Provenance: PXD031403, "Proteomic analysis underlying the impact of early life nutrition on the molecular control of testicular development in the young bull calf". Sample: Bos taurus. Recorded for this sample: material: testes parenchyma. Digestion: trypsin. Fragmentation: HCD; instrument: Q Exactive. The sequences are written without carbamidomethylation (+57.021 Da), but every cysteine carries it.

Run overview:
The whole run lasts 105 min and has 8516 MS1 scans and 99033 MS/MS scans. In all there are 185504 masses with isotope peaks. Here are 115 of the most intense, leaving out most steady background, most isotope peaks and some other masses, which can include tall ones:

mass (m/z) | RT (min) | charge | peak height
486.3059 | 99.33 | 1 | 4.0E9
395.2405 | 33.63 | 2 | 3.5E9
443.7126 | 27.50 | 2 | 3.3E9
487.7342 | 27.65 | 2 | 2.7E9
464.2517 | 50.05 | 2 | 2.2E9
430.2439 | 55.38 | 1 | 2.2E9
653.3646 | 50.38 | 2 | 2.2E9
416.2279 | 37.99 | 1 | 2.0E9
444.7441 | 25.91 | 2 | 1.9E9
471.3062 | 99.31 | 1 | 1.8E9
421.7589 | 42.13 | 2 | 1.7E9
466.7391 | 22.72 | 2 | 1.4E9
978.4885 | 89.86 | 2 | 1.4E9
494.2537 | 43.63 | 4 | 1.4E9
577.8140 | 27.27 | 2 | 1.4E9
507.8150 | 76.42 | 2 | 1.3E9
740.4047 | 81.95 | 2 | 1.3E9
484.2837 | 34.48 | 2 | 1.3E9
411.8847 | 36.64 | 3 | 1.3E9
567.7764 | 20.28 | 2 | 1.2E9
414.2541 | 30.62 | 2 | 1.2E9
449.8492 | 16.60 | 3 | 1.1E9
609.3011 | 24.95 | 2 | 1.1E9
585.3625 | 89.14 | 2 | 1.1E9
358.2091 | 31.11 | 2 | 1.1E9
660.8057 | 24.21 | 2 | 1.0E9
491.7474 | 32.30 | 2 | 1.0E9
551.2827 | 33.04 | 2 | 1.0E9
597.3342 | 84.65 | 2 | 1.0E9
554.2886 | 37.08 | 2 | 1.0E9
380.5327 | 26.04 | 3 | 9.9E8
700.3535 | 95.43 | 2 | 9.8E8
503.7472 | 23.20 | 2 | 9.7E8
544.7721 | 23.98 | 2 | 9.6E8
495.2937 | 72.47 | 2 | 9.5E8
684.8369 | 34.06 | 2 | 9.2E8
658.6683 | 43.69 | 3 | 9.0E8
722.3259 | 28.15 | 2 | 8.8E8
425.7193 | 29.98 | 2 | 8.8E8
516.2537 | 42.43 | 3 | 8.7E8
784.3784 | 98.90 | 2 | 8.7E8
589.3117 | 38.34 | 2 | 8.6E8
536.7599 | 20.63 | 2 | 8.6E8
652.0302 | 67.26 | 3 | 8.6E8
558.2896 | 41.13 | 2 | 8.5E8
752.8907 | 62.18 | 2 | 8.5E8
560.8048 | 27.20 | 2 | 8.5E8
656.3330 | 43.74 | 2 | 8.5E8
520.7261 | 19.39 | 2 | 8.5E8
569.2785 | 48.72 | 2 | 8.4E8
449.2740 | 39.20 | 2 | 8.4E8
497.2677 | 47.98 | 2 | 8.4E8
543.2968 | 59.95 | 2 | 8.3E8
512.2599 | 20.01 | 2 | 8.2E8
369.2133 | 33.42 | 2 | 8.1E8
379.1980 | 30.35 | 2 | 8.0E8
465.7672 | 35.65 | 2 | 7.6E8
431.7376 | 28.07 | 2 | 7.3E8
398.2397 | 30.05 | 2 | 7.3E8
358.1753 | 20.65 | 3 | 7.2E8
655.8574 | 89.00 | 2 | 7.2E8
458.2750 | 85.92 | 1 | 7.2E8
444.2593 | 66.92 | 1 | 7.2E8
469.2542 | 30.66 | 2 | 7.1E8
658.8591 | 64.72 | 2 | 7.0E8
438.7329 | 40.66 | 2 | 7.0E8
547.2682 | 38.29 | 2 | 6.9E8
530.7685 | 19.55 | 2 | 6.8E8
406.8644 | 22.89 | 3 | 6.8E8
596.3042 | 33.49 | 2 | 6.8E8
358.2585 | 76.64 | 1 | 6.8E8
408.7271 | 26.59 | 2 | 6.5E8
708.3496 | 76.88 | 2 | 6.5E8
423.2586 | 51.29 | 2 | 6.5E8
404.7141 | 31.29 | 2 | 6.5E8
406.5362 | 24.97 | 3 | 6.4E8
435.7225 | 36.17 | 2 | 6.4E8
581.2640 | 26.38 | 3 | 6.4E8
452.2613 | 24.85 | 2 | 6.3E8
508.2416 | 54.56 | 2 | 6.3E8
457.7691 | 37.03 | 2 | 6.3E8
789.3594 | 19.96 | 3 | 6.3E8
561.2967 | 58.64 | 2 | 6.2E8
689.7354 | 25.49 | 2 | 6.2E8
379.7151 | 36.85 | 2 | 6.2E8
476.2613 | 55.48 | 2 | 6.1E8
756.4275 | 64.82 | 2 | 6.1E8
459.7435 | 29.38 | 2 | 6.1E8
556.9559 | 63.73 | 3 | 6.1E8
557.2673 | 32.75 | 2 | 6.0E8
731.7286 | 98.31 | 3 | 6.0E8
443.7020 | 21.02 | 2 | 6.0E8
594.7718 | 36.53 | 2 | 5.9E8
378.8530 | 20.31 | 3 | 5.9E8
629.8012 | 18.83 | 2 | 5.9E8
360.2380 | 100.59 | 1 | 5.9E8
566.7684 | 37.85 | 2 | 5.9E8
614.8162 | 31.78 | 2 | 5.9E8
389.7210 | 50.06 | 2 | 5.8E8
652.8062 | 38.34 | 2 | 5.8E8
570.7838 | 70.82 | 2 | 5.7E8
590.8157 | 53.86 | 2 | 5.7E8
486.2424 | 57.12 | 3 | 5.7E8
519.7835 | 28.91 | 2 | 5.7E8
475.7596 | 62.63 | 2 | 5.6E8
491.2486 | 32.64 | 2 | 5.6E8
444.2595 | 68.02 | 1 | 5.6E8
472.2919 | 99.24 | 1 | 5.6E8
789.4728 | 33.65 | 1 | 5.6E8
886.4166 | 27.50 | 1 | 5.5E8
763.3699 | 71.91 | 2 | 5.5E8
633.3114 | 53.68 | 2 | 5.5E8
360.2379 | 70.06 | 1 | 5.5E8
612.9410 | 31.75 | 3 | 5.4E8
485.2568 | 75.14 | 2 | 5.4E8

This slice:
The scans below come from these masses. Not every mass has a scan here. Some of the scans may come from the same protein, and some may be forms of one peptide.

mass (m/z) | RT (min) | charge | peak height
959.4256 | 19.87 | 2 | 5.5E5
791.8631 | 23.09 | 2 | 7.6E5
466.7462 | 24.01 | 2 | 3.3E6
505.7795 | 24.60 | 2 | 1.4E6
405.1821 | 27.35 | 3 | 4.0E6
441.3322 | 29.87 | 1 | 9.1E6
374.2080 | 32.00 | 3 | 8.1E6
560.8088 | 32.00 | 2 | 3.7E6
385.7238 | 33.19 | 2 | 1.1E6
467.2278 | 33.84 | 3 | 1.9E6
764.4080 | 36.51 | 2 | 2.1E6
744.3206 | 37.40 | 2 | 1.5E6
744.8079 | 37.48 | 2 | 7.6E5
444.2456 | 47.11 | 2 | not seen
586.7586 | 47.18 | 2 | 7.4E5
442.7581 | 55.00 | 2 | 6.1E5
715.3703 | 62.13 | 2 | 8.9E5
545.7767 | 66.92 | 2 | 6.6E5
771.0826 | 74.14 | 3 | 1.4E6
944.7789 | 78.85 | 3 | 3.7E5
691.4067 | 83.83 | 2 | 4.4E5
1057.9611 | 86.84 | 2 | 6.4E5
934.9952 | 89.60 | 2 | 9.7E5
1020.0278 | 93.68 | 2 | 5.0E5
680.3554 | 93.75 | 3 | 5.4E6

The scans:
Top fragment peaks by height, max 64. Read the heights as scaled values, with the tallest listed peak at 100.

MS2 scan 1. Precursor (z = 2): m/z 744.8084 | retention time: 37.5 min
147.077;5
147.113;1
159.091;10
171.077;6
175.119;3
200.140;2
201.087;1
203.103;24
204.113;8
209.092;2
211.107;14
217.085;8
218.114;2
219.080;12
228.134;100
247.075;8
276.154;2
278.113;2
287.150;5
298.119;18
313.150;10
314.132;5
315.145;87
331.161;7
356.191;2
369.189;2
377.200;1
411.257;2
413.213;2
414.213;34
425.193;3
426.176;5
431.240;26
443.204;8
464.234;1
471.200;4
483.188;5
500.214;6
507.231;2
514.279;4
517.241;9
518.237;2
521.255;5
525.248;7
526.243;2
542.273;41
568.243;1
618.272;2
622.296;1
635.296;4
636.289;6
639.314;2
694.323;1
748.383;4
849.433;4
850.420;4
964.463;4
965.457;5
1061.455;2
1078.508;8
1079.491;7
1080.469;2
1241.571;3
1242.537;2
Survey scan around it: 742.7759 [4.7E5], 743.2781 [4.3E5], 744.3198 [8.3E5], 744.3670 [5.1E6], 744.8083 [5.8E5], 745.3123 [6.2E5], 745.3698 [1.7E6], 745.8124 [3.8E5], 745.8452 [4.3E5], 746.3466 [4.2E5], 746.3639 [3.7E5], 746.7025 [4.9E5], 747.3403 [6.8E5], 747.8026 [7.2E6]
Fragment ions: 219.080 -> a2 | 247.075 -> b2 | 1079.491 -> y10 | 521.255 -> y5 | 635.296 -> y6 | 964.463 -> y9 | 748.383 -> y7 | 849.433 -> y8 | 1242.537 -> y11 | 1061.455 -> y10-H2O | 618.272 -> y6-NH3 | 276.154 -> y2 | 377.200 -> y3 | 147.113 -> y1 | 464.234 -> y4
Candidate peptides:
  DMYN[+0.9840]DTLNGSTEK [0.85]
  anything else [0.15]

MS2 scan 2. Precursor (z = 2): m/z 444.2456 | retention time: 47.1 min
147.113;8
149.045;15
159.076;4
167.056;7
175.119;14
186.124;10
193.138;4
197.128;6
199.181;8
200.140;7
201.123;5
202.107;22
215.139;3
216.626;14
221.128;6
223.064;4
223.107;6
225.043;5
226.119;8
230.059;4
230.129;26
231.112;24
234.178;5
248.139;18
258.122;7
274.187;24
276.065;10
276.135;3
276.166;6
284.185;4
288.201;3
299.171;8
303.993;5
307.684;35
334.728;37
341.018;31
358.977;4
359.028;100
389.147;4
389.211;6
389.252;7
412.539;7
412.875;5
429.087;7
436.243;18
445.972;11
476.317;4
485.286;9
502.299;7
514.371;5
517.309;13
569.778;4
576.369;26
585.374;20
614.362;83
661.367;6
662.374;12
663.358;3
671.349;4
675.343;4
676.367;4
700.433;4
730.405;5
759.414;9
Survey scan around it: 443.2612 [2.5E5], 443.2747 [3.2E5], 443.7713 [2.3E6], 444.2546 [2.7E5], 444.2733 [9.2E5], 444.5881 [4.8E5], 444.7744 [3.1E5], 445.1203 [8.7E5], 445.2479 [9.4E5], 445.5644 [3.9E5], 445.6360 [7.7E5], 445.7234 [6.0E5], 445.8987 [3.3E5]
Fragment ions: 230.129 -> y4-NH3^2+ | 662.374 -> y6 | 759.414 -> y7 | 226.119 -> b2 | 147.113 -> y1
Candidate peptides:
  QPVSDTLK [0.90]

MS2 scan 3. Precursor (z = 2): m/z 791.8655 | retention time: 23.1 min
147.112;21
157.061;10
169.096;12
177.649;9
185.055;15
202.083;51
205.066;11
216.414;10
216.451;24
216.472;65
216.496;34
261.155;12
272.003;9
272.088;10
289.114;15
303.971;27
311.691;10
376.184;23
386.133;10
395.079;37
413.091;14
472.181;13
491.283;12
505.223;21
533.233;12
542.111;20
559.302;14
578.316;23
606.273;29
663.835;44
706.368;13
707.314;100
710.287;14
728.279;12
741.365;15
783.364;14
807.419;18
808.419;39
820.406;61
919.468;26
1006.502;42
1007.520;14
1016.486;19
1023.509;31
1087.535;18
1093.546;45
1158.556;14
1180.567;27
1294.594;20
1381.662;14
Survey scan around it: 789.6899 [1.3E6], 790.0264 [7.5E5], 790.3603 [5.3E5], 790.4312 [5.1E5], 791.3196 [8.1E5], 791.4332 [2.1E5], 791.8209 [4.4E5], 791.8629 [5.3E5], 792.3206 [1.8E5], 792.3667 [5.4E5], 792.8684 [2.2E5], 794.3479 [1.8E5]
Fragment ions: 707.314 -> y6 | 820.406 -> y7 | 202.083 -> b2 | 1093.546 -> y10 | 1006.502 -> y9 | 606.273 -> y5 | 1180.567 -> y11 | 919.468 -> y8 | 376.184 -> y3 | 147.112 -> y1 | 505.223 -> y4 | 1294.594 -> y12 | 185.055 -> b2-NH3 | 289.114 -> b3 | 1381.662 -> y13 | 783.364 -> prec-NH3^2+ | 472.181 -> b5-H2O | 261.155 -> y2 | 386.133 -> b4-NH3 | 272.088 -> b3-NH3
Candidate peptides:
  SNSNSSSVITTEDNK [0.99]

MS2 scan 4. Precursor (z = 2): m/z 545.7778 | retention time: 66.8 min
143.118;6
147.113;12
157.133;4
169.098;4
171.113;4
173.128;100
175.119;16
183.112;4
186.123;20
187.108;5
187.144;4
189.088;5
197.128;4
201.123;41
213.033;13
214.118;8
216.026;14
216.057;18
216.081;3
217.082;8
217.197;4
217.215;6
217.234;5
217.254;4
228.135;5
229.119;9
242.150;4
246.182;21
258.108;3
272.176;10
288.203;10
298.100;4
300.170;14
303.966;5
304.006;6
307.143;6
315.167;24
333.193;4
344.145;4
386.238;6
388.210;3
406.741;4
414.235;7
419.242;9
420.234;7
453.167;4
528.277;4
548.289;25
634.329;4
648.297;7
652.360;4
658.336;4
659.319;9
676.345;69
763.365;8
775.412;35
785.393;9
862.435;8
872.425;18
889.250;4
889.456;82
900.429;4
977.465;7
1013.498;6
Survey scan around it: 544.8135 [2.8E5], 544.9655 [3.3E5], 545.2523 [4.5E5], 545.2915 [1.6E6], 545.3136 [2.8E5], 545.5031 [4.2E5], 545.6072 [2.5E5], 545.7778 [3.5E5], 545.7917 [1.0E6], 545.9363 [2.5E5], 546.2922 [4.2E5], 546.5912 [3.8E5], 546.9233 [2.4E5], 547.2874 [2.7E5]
Fragment ions: 201.123 -> a2 | 147.113 -> y1 | 229.119 -> b2 | 862.435 -> y7 | 763.365 -> y6 | 977.465 -> y8 | 420.234 -> y3 | 307.143 -> y2 | 634.329 -> y5
Candidate peptides:
  IDVEDVLCK [0.90]
Likely also present: SLNVQEMLR, charge 2, m/z 545.29; its peaks: 175.119 -> y1 | 288.203 -> y2 | 315.167 -> b3 | 414.235 -> b4 | 419.242 -> y3 | 548.289 -> y4 | 676.345 -> y5 | 775.412 -> y6 | 889.456 -> y7

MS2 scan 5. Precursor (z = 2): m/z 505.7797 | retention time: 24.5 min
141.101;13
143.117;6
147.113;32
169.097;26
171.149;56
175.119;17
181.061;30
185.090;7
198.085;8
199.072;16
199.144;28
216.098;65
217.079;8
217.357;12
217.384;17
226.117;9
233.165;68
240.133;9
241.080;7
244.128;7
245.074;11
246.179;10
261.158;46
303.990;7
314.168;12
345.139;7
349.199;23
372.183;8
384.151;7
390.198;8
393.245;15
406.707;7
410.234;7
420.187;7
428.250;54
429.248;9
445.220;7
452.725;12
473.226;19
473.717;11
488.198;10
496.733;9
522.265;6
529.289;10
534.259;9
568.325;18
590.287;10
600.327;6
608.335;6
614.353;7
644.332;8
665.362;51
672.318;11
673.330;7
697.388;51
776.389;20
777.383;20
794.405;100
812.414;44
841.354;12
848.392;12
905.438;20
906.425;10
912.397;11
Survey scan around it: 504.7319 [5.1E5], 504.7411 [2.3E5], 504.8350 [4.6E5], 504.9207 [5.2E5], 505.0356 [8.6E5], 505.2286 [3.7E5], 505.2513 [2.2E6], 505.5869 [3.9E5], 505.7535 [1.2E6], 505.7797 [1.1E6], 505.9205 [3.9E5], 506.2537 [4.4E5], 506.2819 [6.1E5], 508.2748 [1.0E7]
Fragment ions: 794.405 -> y8-H2O | 171.149 -> a2 | 428.250 -> y4 | 697.388 -> y7 | 812.414 -> y8 | 147.113 -> y1 | 199.144 -> b2 | 349.199 -> y7^2+ | 314.168 -> b3 | 529.289 -> y5 | 406.707 -> y8^2+ | 410.234 -> y4-H2O | 600.327 -> y6
Candidate peptides:
  VVDPATPPSK [0.99]

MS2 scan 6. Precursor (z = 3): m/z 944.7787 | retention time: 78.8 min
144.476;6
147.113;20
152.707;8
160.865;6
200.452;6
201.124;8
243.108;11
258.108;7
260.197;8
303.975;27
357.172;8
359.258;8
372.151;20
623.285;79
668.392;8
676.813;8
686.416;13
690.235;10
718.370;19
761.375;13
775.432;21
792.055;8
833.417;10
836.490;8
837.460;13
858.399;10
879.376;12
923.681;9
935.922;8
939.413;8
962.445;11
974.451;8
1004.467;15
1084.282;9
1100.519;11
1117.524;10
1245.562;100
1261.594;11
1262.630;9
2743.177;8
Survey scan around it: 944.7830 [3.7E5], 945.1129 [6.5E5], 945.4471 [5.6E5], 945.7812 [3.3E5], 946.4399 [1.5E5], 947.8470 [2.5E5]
Fragment ions: 1245.562 -> y11 | 623.285 -> y11^2+ | 147.113 -> y1 | 372.151 -> int(DQQ) | 718.370 -> y6 | 1004.467 -> b8 | 761.375 -> b6 | 243.108 -> int(QN) | 1100.519 -> b9-NH3 | 962.445 -> y8 | 833.417 -> y7 | 858.399 -> y16^2+ | 201.124 -> a2 | 260.197 -> y2 | 357.172 -> b3 | 258.108 -> int(QE)
Candidate peptides:
  IDQQYLNELVGGQEPGEEDTQNDLK [0.90]

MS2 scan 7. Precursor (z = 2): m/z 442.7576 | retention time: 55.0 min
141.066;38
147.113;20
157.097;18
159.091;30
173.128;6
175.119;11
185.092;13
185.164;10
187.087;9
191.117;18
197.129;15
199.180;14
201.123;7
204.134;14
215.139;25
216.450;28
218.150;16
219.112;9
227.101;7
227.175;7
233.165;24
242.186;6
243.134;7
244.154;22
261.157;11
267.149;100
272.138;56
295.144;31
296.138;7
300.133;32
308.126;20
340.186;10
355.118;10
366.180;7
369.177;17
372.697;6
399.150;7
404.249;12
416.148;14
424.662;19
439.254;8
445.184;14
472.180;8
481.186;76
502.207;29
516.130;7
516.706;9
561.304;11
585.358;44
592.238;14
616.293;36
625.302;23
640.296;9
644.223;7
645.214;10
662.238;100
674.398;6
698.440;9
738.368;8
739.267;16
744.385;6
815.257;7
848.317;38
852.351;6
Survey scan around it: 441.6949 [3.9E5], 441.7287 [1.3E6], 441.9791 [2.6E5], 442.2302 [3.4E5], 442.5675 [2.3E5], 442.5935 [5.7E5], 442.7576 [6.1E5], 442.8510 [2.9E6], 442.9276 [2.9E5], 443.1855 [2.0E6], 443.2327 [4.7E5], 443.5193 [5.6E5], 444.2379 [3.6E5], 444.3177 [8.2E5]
Fragment ions: 585.358 -> y5 | 147.113 -> y1 | 242.186 -> y2-H2O
Candidate peptides:
  LADPEVLK [0.30]
  ADIPELVK [0.25]
  anything else [0.45]

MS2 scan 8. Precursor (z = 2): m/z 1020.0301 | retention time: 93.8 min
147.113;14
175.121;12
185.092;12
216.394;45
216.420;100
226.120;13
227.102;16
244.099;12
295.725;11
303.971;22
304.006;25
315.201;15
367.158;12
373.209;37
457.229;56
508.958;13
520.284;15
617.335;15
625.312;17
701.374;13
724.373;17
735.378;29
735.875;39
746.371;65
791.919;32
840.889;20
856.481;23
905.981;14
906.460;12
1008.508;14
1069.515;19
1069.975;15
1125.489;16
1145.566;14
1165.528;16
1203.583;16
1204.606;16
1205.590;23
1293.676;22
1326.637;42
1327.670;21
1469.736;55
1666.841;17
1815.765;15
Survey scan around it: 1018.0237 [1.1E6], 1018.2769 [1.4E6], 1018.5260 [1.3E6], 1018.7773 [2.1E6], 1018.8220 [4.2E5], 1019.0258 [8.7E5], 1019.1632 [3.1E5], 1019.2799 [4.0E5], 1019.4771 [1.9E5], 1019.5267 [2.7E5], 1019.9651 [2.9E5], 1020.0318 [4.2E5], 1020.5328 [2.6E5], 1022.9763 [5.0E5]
Fragment ions: 746.371 -> y6 | 457.229 -> b4 | 1469.736 -> y12 | 735.875 -> y12^2+ isotope | 373.209 -> y3 | 791.919 -> y13^2+ | 735.378 -> y12^2+ | 1293.676 -> b11 | 625.312 -> int(PVQHY) | 1666.841 -> b14 | 520.284 -> y4 | 1145.566 -> y9 | 147.113 -> y1 | 905.981 -> y15^2+ | 1008.508 -> y8
Candidate peptides:
  LDLDIPVQHYVPEFPEK [0.99]

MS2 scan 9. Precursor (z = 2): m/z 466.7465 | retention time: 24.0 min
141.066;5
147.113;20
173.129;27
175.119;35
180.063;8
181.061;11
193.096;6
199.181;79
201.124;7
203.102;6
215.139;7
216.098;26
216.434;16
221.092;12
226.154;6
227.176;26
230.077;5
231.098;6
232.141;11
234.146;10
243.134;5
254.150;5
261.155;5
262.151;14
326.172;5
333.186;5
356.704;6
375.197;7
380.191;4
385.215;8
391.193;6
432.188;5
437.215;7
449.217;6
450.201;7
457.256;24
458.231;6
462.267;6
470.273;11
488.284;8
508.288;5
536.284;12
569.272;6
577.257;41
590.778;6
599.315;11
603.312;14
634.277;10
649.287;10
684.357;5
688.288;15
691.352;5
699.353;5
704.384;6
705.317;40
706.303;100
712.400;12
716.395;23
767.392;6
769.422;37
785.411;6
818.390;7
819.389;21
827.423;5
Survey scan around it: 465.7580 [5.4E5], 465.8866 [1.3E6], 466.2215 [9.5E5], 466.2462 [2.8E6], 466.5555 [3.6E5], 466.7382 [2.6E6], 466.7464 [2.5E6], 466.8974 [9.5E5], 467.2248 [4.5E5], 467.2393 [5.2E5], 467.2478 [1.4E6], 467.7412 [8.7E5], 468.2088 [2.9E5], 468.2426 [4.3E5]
Fragment ions: 769.422 -> y7 | 147.113 -> y1 | 712.400 -> y6 | 221.092 -> b2 | 599.315 -> y5 | 470.273 -> y4 | 234.146 -> y2 | 385.215 -> y7^2+ | 458.231 -> prec-NH3^2+ | 193.096 -> a2 | 356.704 -> y6^2+ | 699.353 -> b6
Candidate peptides:
  YGLEHVSK [0.99]

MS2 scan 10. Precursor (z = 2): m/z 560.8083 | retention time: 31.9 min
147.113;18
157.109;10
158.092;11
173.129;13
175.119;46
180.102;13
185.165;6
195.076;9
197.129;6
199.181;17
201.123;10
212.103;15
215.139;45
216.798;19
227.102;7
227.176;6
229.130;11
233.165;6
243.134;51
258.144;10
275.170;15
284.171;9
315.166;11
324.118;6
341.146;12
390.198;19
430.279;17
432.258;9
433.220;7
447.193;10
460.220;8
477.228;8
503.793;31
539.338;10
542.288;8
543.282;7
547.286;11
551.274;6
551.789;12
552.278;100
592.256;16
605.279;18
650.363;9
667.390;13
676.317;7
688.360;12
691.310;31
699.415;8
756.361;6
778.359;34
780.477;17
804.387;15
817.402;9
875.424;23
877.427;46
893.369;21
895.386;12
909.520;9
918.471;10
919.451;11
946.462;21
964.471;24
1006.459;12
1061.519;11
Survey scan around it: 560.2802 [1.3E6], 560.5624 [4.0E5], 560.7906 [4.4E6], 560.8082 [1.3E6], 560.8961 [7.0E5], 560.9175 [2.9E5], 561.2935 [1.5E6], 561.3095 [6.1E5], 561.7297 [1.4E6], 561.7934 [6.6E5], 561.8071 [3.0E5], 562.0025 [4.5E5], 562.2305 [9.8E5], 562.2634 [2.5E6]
Fragment ions: 503.793 -> y9^2+ | 147.113 -> y1 | 780.477 -> y7 | 212.103 -> b2 | 667.390 -> y6 | 341.146 -> b3 | 539.338 -> y5 | 909.520 -> y8 | 650.363 -> y6-NH3 | 195.076 -> b2-NH3 | 284.171 -> y2 | 324.118 -> b3-NH3
Candidate peptides:
  NPEIQAALHK [0.99]
Likely also present: LEVSVDSDQK, charge 2, m/z 560.28; its peaks: 243.134 -> b2 | 275.170 -> y2 | 390.198 -> y3 | 477.228 -> y4 | 592.256 -> y5 | 778.359 -> y7 | 877.427 -> y8

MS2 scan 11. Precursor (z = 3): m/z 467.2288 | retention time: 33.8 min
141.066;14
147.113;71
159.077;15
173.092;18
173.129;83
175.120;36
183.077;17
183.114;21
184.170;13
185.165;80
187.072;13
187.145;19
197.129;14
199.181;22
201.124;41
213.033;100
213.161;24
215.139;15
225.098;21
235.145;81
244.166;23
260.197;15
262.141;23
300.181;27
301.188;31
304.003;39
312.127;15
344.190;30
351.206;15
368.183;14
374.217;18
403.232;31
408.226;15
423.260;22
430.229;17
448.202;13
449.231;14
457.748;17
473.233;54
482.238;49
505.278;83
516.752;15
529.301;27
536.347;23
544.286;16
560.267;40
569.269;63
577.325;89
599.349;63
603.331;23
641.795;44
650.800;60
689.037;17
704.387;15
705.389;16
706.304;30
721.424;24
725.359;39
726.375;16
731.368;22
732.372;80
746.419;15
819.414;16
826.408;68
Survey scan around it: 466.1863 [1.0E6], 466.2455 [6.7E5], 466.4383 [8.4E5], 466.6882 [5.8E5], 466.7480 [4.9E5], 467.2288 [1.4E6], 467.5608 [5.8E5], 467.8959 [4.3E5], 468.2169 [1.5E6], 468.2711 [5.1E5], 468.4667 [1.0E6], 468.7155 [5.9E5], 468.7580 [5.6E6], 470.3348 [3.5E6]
Fragment ions: 505.278 -> y5 | 235.145 -> a2 | 147.113 -> y1 | 826.408 -> y8 | 569.269 -> y11^2+ | 650.800 -> y12^2+ | 473.233 -> y9-H2O^2+ | 482.238 -> y9^2+ | 641.795 -> y12-H2O^2+ | 560.267 -> y11-H2O^2+ | 725.359 -> y7 | 516.752 -> y10-H2O^2+ | 408.226 -> y4 | 351.206 -> y3 | 448.202 -> b8^2+
Candidate peptides:
  VYSSHTGYPGGFK [0.99]

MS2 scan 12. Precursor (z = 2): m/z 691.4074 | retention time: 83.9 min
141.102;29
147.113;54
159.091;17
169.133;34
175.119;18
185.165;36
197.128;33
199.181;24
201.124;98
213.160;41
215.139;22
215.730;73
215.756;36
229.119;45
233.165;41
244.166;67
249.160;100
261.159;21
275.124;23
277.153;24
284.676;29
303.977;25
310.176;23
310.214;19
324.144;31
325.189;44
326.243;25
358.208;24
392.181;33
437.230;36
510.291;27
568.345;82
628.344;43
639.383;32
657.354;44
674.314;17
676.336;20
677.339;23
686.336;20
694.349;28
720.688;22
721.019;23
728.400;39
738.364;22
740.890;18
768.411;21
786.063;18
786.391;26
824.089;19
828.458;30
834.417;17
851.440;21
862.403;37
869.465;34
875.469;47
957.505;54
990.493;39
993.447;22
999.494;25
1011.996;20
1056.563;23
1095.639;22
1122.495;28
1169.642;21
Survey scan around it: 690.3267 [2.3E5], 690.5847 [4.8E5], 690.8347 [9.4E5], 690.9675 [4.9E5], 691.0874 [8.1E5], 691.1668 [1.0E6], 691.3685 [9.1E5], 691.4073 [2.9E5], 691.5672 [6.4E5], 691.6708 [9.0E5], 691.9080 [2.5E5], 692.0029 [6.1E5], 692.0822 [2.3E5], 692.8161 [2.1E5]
Fragment ions: 957.505 -> y8 | 628.344 -> y5 | 213.160 -> b2 | 185.165 -> a2 | 828.458 -> y7 | 326.243 -> b3 | 1056.563 -> y9 | 1169.642 -> y10 | 175.119 -> y1
Candidate peptides:
  LVLVESIPQDLR [0.90]
Likely also present: VDGHTLASSNTDFAFSLYK, charge 3, m/z 691.67; its peaks: 147.113 -> y1 | 310.176 -> y2 | 510.291 -> y4 | 694.349 -> b7 | 728.400 -> y6 | 875.469 -> y7 | 990.493 -> y8

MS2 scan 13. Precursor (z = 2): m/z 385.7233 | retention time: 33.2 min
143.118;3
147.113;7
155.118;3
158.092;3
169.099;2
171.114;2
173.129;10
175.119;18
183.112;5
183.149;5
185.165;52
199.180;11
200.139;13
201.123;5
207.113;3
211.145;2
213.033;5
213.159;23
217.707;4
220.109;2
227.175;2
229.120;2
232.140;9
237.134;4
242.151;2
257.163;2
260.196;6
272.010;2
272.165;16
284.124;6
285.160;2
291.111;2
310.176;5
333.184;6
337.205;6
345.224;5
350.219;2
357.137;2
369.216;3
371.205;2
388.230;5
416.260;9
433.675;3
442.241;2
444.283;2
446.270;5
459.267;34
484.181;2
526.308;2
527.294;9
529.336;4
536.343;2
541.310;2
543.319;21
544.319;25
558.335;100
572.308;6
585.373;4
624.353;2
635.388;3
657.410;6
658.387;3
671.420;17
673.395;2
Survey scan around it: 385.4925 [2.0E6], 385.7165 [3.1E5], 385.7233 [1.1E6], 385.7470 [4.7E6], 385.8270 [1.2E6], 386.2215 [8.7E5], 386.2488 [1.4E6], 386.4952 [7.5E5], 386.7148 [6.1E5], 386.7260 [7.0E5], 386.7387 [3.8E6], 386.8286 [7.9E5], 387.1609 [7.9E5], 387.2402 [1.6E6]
Fragment ions: 543.319 -> y5 | 272.165 -> y5^2+ | 200.139 -> a2 | 147.113 -> y1 | 260.196 -> y2
Candidate peptides:
  NLPADIK [0.85]
  anything else [0.15]

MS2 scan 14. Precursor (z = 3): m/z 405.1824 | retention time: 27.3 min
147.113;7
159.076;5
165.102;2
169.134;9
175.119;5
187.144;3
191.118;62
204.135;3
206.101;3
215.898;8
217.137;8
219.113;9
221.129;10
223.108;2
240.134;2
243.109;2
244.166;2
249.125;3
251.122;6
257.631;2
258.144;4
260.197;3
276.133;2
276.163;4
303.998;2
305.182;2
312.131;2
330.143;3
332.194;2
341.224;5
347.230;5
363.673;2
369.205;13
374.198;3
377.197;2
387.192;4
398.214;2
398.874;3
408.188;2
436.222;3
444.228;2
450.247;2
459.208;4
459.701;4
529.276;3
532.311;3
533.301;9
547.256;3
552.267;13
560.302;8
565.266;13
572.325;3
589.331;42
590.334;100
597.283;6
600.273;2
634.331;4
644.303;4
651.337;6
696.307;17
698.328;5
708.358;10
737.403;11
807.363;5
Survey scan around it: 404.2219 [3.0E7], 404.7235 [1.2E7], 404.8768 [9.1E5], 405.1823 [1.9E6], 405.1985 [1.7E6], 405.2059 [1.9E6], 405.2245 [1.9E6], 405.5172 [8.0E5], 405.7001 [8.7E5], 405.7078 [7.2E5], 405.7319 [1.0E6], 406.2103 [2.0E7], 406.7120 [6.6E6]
Fragment ions: none made
Candidate peptides: unknown

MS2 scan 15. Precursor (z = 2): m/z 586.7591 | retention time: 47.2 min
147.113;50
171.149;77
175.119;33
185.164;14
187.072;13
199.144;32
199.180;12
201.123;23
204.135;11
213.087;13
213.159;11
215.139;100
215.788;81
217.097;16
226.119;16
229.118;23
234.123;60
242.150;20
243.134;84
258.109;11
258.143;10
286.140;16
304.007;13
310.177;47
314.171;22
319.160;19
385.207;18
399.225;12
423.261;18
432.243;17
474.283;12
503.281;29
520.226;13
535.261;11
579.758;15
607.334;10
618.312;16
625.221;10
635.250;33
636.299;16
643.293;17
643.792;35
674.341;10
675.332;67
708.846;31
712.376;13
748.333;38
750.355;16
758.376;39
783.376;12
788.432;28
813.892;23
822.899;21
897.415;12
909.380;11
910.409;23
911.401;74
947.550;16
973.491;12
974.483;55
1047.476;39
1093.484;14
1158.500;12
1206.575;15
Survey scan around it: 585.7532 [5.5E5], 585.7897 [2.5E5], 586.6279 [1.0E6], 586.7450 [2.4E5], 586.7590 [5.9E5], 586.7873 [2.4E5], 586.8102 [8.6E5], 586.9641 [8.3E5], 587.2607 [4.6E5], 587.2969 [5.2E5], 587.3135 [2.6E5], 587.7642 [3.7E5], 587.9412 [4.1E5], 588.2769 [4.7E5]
Fragment ions: 911.401 -> y7 | 234.123 -> a2 | 147.113 -> y1 | 748.333 -> y6 | 635.250 -> y5 | 520.226 -> y4
Candidate peptides:
  NFYLDEEDK [0.99]
Likely also present: VVDALGNAIDGK, charge 2, m/z 586.32; its peaks: 199.144 -> b2 | 204.135 -> y2 | 314.171 -> b3 | 319.160 -> y3 | 385.207 -> b4 | 432.243 -> y4 | 503.281 -> y5 | 973.491 -> y10

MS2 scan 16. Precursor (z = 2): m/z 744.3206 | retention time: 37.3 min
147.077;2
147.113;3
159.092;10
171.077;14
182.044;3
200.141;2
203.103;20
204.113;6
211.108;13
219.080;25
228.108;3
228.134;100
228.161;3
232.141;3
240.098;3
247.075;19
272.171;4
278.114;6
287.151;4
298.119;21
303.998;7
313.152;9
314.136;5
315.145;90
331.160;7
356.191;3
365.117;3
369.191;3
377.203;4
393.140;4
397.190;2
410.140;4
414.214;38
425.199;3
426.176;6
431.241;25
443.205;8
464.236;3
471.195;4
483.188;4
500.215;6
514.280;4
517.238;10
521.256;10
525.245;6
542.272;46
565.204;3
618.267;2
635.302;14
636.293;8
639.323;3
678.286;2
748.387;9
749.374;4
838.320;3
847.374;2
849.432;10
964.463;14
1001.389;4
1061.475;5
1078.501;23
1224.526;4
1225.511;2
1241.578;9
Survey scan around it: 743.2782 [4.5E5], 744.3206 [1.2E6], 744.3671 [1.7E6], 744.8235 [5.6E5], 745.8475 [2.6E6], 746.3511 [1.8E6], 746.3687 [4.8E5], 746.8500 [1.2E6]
Compared with scan 1, this peptide measures about 0.98 Da lighter. The peaks in common include scan 1's y1, y3, y4, y5, y6, y7, y8 and y9. Shifted by that mass: scan 1's y10 to 1078.501, y11 to 1241.578.
Fragment ions: 219.080 -> a2 | 1078.501 -> y10 | 247.075 -> b2 | 635.302 -> y6 | 964.463 -> y9 | 849.432 -> y8 | 521.256 -> y5 | 1241.578 -> y11 | 748.387 -> y7 | 1061.475 -> y10-NH3 | 1224.526 -> y11-NH3 | 377.203 -> y3 | 393.140 -> int(YND) | 410.140 -> b3 | 147.113 -> y1 | 464.236 -> y4 | 678.286 -> y12-NH3^2+ | 618.267 -> y6-NH3
Candidate peptides:
  DMYNDTLNGSTEK [0.99]

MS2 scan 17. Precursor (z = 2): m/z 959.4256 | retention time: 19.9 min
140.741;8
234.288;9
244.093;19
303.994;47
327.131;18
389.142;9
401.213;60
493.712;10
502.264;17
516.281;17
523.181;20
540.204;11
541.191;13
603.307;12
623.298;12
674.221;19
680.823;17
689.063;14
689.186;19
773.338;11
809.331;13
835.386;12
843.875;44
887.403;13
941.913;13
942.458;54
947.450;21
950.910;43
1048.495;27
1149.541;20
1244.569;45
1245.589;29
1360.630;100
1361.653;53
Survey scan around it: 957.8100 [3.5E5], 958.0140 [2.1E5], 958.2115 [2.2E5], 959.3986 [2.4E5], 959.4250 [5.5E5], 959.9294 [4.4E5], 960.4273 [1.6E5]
Fragment ions: 1360.630 -> y12 | 401.213 -> y3 | 843.875 -> y15^2+ | 950.910 -> prec-NH3^2+ | 1245.589 -> y11-H2O | 1048.495 -> y9 | 947.450 -> y8 | 1149.541 -> y10 | 327.131 -> int(PDN) | 680.823 -> y12^2+ | 502.264 -> y4 | 887.403 -> y16^2+ | 541.191 -> b6-NH3 | 623.298 -> y11-H2O^2+ | 603.307 -> y5 | 540.204 -> b6-H2O
Candidate peptides:
  GSSPDNPNTTESQTTPER [0.99]

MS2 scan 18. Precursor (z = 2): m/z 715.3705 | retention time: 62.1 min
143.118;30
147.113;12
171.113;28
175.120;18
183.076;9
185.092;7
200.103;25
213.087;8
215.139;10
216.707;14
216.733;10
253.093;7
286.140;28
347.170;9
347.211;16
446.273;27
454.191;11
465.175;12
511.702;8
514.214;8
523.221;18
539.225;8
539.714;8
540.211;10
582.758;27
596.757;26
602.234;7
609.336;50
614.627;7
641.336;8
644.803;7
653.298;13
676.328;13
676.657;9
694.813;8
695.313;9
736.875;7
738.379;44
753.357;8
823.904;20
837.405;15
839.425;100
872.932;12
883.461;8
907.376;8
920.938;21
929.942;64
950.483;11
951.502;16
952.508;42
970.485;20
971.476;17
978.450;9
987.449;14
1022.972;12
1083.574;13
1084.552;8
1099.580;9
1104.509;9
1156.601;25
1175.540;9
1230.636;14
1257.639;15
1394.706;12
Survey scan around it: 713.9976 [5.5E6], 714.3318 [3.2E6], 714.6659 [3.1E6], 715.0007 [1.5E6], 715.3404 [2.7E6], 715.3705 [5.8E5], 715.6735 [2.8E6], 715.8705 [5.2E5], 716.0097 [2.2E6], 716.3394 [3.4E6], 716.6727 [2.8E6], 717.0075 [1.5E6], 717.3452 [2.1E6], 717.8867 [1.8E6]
Fragment ions: 200.103 -> b2 | 970.485 -> y8 | 1230.636 -> y10 | 676.328 -> b6 | 1083.574 -> y9 | 147.113 -> y1 | 347.170 -> b3 | 183.076 -> b2-NH3 | 883.461 -> y7
Candidate peptides:
  AQFLSEELEHVK [0.90]
Likely also present: VADPDHDHTGFLTEYVATR, charge 3, m/z 715.34; its peaks: 171.113 -> b2 | 175.120 -> y1 | 286.140 -> b3 | 446.273 -> y4 | 609.336 -> y5 | 738.379 -> y6 | 839.425 -> y7 | 952.508 -> y8 | 1099.580 -> y9 | 1156.601 -> y10 | 1257.639 -> y11 | 1394.706 -> y12

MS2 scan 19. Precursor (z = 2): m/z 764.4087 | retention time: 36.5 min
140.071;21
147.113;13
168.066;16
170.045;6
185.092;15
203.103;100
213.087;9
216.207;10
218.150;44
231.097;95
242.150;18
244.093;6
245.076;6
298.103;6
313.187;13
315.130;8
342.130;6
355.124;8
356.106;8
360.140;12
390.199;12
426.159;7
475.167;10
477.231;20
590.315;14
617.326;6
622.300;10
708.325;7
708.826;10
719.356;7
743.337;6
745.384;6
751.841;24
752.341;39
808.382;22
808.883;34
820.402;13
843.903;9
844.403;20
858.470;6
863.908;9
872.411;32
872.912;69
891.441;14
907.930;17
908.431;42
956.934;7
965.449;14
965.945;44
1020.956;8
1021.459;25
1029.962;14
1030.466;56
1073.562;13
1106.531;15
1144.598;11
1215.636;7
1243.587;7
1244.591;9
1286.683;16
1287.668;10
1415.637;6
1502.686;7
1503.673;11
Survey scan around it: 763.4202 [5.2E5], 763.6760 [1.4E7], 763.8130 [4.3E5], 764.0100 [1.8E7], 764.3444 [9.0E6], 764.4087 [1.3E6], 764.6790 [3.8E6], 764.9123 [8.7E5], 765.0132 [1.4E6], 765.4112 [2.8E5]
Fragment ions: 242.150 -> b2 | 1286.683 -> y12 | 147.113 -> y1 | 1073.562 -> y9 | 313.187 -> b3 | 1144.598 -> y10 | 1215.636 -> y11 | 745.384 -> y6 | 858.470 -> y7 | 617.326 -> y5
Candidate peptides:
  LQAAASQLQVEQNK [0.90]
Likely also present: TEEDAGALSGDHSQATELSGDAK, charge 3, m/z 763.68; its peaks: 218.150 -> y2 | 231.097 -> b2 | 360.140 -> b3 | 390.199 -> y4 | 475.167 -> b4 | 477.231 -> y5 | 590.315 -> y6 | 719.356 -> y7 | 820.402 -> y8 | 891.441 -> y9 | 1106.531 -> y11 | 1243.587 -> y12 | 1415.637 -> y14

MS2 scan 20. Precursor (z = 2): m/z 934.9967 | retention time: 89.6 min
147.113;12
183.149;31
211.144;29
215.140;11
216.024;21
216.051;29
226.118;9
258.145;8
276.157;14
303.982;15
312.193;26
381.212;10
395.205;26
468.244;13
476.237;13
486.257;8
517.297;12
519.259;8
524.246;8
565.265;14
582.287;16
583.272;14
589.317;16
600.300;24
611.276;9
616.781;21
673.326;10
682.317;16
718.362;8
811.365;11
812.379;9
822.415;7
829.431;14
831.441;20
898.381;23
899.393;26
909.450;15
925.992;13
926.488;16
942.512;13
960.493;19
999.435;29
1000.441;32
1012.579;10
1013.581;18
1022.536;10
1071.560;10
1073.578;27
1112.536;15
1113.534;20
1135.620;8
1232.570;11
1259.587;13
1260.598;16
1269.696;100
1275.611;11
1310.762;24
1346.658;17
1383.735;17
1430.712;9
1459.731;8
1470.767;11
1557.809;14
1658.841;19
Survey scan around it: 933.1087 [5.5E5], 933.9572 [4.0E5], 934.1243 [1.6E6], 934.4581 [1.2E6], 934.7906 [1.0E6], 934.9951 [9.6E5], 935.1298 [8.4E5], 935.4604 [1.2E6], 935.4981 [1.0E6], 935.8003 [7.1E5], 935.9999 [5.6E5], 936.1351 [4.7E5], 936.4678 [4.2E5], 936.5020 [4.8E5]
Fragment ions: 1269.696 -> y11 | 183.149 -> a2 | 211.144 -> b2 | 1073.578 -> y9 | 312.193 -> b3 | 600.300 -> b6 | 831.441 -> y7 | 960.493 -> y8 | 1658.841 -> y15 | 1383.735 -> y12 | 926.488 -> prec-NH3^2+ | 582.287 -> b6-H2O | 589.317 -> y5 | 583.272 -> b6-NH3 | 276.157 -> y2 | 1557.809 -> y14 | 468.244 -> b5-H2O | 925.992 -> prec-H2O^2+ | 476.237 -> y4 | 147.113 -> y1 | 1470.767 -> y13 | 215.140 -> int(LT) | 381.212 -> b4-H2O | 718.362 -> y6 | 258.145 -> y2-H2O | 486.257 -> b5
Candidate peptides:
  PLTSSNPVLELELAEEK [0.99]

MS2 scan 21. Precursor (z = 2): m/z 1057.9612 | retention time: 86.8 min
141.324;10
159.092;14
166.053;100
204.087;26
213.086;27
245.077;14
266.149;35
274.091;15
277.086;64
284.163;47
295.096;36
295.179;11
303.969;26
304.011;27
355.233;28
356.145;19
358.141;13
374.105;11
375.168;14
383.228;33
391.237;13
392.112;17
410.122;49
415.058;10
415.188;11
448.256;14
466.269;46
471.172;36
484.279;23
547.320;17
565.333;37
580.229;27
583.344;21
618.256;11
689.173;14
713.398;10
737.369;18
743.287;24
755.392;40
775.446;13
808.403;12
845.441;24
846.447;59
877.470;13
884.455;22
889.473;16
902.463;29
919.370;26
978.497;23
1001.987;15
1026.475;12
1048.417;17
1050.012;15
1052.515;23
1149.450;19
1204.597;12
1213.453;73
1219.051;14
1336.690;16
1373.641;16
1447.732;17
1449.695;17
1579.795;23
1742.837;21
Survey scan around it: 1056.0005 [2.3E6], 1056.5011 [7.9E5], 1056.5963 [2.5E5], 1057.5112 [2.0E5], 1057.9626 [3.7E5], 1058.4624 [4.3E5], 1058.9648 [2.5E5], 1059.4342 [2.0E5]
Fragment ions: 166.053 -> y1 | 1213.453 -> y10 | 277.086 -> y2-H2O | 410.122 -> y3 | 284.163 -> b3 | 466.269 -> b5-H2O | 755.392 -> b8 | 565.333 -> b6-H2O | 471.172 -> int(PEED) | 295.096 -> y2 | 266.149 -> b3-H2O | 383.228 -> b4 | 902.463 -> b9 | 355.233 -> a4 | 580.229 -> y5 | 743.287 -> y6 | 484.279 -> b5 | 884.455 -> b9-H2O | 583.344 -> b6 | 356.145 -> int(PEE) | 1149.450 -> y10-CH4SO | 392.112 -> y3-H2O | 245.077 -> int(ED)
Candidate peptides:
  PSVVTVGDFPEEDYGLDEM[+15.9949] [0.99]

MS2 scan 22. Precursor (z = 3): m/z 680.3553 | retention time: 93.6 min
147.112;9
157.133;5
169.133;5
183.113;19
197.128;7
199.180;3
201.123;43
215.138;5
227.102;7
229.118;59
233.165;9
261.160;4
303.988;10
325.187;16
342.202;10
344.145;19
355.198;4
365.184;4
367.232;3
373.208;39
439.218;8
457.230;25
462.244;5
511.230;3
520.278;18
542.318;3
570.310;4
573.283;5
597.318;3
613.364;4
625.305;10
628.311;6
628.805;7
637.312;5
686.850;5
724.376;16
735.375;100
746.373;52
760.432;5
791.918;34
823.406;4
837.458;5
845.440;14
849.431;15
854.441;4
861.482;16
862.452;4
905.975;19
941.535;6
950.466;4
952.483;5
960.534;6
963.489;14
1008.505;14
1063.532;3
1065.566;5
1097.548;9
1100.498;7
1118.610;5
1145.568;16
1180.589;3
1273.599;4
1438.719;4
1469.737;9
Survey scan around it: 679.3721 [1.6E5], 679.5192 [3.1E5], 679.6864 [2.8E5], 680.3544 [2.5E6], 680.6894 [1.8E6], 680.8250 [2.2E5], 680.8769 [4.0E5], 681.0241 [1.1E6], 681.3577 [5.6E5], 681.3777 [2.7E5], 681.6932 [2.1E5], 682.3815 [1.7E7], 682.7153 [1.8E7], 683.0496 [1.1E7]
The same neutral mass as scan 8, at another charge and at about the same time. Recurring here: that scan's y4, y6, y8, y9, y12, y12^2+, y13^2+ and y15^2+.
Fragment ions: 735.375 -> y12^2+ | 229.118 -> b2 | 746.373 -> y6 | 201.123 -> a2 | 373.208 -> y3 | 791.918 -> y13^2+ | 457.230 -> b4 | 344.145 -> int(DLD) | 905.975 -> y15^2+ | 520.278 -> y4 | 325.187 -> int(PVQ) | 1145.568 -> y9 | 724.376 -> int(PVQHYV) | 849.431 -> y14^2+ | 963.489 -> y16^2+ | 845.440 -> y7 | 1008.505 -> y8 | 342.202 -> b3 | 1469.737 -> y12 | 147.112 -> y1 | 439.218 -> b4-H2O | 197.128 -> int(PV) | 227.102 -> int(PE) | 628.805 -> y10-NH3^2+ | 628.311 -> y10-H2O^2+ | 637.312 -> y10^2+ | 462.244 -> int(PVQH) | 169.133 -> int(PV-CO) | 686.850 -> y11^2+ | 573.283 -> y9^2+ | 570.310 -> b5 | 355.198 -> y3-H2O | 542.318 -> a5
Candidate peptides:
  LDLDIPVQHYVPEFPEK [0.99]

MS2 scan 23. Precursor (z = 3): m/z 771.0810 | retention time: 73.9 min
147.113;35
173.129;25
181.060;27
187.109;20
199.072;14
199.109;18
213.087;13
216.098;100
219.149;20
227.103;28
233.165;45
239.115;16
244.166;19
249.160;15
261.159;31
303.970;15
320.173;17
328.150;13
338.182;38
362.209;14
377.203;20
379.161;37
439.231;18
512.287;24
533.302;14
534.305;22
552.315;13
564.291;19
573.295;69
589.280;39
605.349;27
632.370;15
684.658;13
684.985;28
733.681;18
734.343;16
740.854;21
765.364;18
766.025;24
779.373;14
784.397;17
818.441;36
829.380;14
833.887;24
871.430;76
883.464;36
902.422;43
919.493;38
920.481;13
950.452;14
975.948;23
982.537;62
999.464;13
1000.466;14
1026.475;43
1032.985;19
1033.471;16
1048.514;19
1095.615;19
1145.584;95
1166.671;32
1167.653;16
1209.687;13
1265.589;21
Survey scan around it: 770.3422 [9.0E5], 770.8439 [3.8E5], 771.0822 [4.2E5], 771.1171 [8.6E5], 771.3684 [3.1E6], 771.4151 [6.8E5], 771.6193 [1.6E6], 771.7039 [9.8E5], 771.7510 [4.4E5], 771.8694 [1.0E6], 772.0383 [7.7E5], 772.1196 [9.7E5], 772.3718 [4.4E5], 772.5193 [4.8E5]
Fragment ions: 1145.584 -> y11 | 573.295 -> y11^2+ | 982.537 -> b8 | 919.493 -> y9 | 883.464 -> b7 | 818.441 -> y8 | 1166.671 -> b10 | 1048.514 -> y10 | 1095.615 -> b9 | 564.291 -> y11-H2O^2+ | 784.397 -> b6 | 632.370 -> y6 | 533.302 -> y5 | 328.150 -> int(PET)
Candidate peptides:
  LIQHYEVVLAPETGEVTSVAR [0.99]

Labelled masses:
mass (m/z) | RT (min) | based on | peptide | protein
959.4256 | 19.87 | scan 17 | GSSPDNPNTTESQTTPER | DNTTIP2
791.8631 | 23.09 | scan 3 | SNSNSSSVITTEDNK | FILIP1L
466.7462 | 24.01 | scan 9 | YGLEHVSK | IDUA
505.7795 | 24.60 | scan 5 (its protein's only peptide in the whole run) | VVDPATPPSK | ACP6 (rests on one peptide)
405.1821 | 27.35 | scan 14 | no label | -
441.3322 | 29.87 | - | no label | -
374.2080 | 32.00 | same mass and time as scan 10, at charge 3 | NPEIQAALHK | CYP27A1
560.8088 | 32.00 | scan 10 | NPEIQAALHK | CYP27A1
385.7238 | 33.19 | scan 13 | NLPADIK | PRPF18
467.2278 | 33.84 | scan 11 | VYSSHTGYPGGFK | MRPL13
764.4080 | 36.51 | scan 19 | LQAAASQLQVEQNK | FILIP1L
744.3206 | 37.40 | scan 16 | DMYNDTLNGSTEK | QKI
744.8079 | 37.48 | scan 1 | DMYN[+0.9840]DTLNGSTEK | QKI
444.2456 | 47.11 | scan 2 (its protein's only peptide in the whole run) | QPVSDTLK | ATAD5 (rests on one peptide)
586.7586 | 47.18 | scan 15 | NFYLDEEDK | DNTTIP2
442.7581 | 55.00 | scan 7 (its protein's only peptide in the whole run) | LADPEVLK (only a guess) | CNOT4, if the peptide is right (rests on one peptide)
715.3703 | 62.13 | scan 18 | AQFLSEELEHVK | FILIP1L
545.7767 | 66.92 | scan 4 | IDVEDVLCK | TBC1D15
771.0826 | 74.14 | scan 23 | LIQHYEVVLAPETGEVTSVAR | CYP27A1
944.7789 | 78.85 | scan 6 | IDQQYLNELVGGQEPGEEDTQNDLK | PRPF18
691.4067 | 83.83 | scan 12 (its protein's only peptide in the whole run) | LVLVESIPQDLR | PLD4 (rests on one peptide)
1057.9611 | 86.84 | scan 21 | PSVVTVGDFPEEDYGLDEM[+15.9949] | TBCB
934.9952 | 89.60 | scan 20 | PLTSSNPVLELELAEEK | PRPF18
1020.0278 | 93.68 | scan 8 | LDLDIPVQHYVPEFPEK | LACTB
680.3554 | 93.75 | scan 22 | LDLDIPVQHYVPEFPEK | LACTB

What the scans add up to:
- Scans 3, 18 and 19: 3 peptides of Filamin A interacting protein 1 like (FILIP1L, F1MJB0). These scans cover residues 515-528, 667-678 and 1044-1058 of its 1183 residues.
- Scans 6, 13 and 20: 3 peptides of Pre-mRNA-splicing factor 18 (PRPF18, Q2HJ41). These scans cover residues 58-74, 134-158 and 241-247 of its 342 residues.
- Scans 10 and 23: 2 peptides of Cytochrome P450 family 27 subfamily A member 1 (CYP27A1, F6QQE8). These scans cover residues 359-368 and 499-519 of its 537 residues.
- Scans 15 and 17: 2 peptides of Deoxynucleotidyltransferase terminal-interacting protein 2 (DNTTIP2, Q0P5H2). These scans cover residues 40-57 and 512-520 of its 766 residues.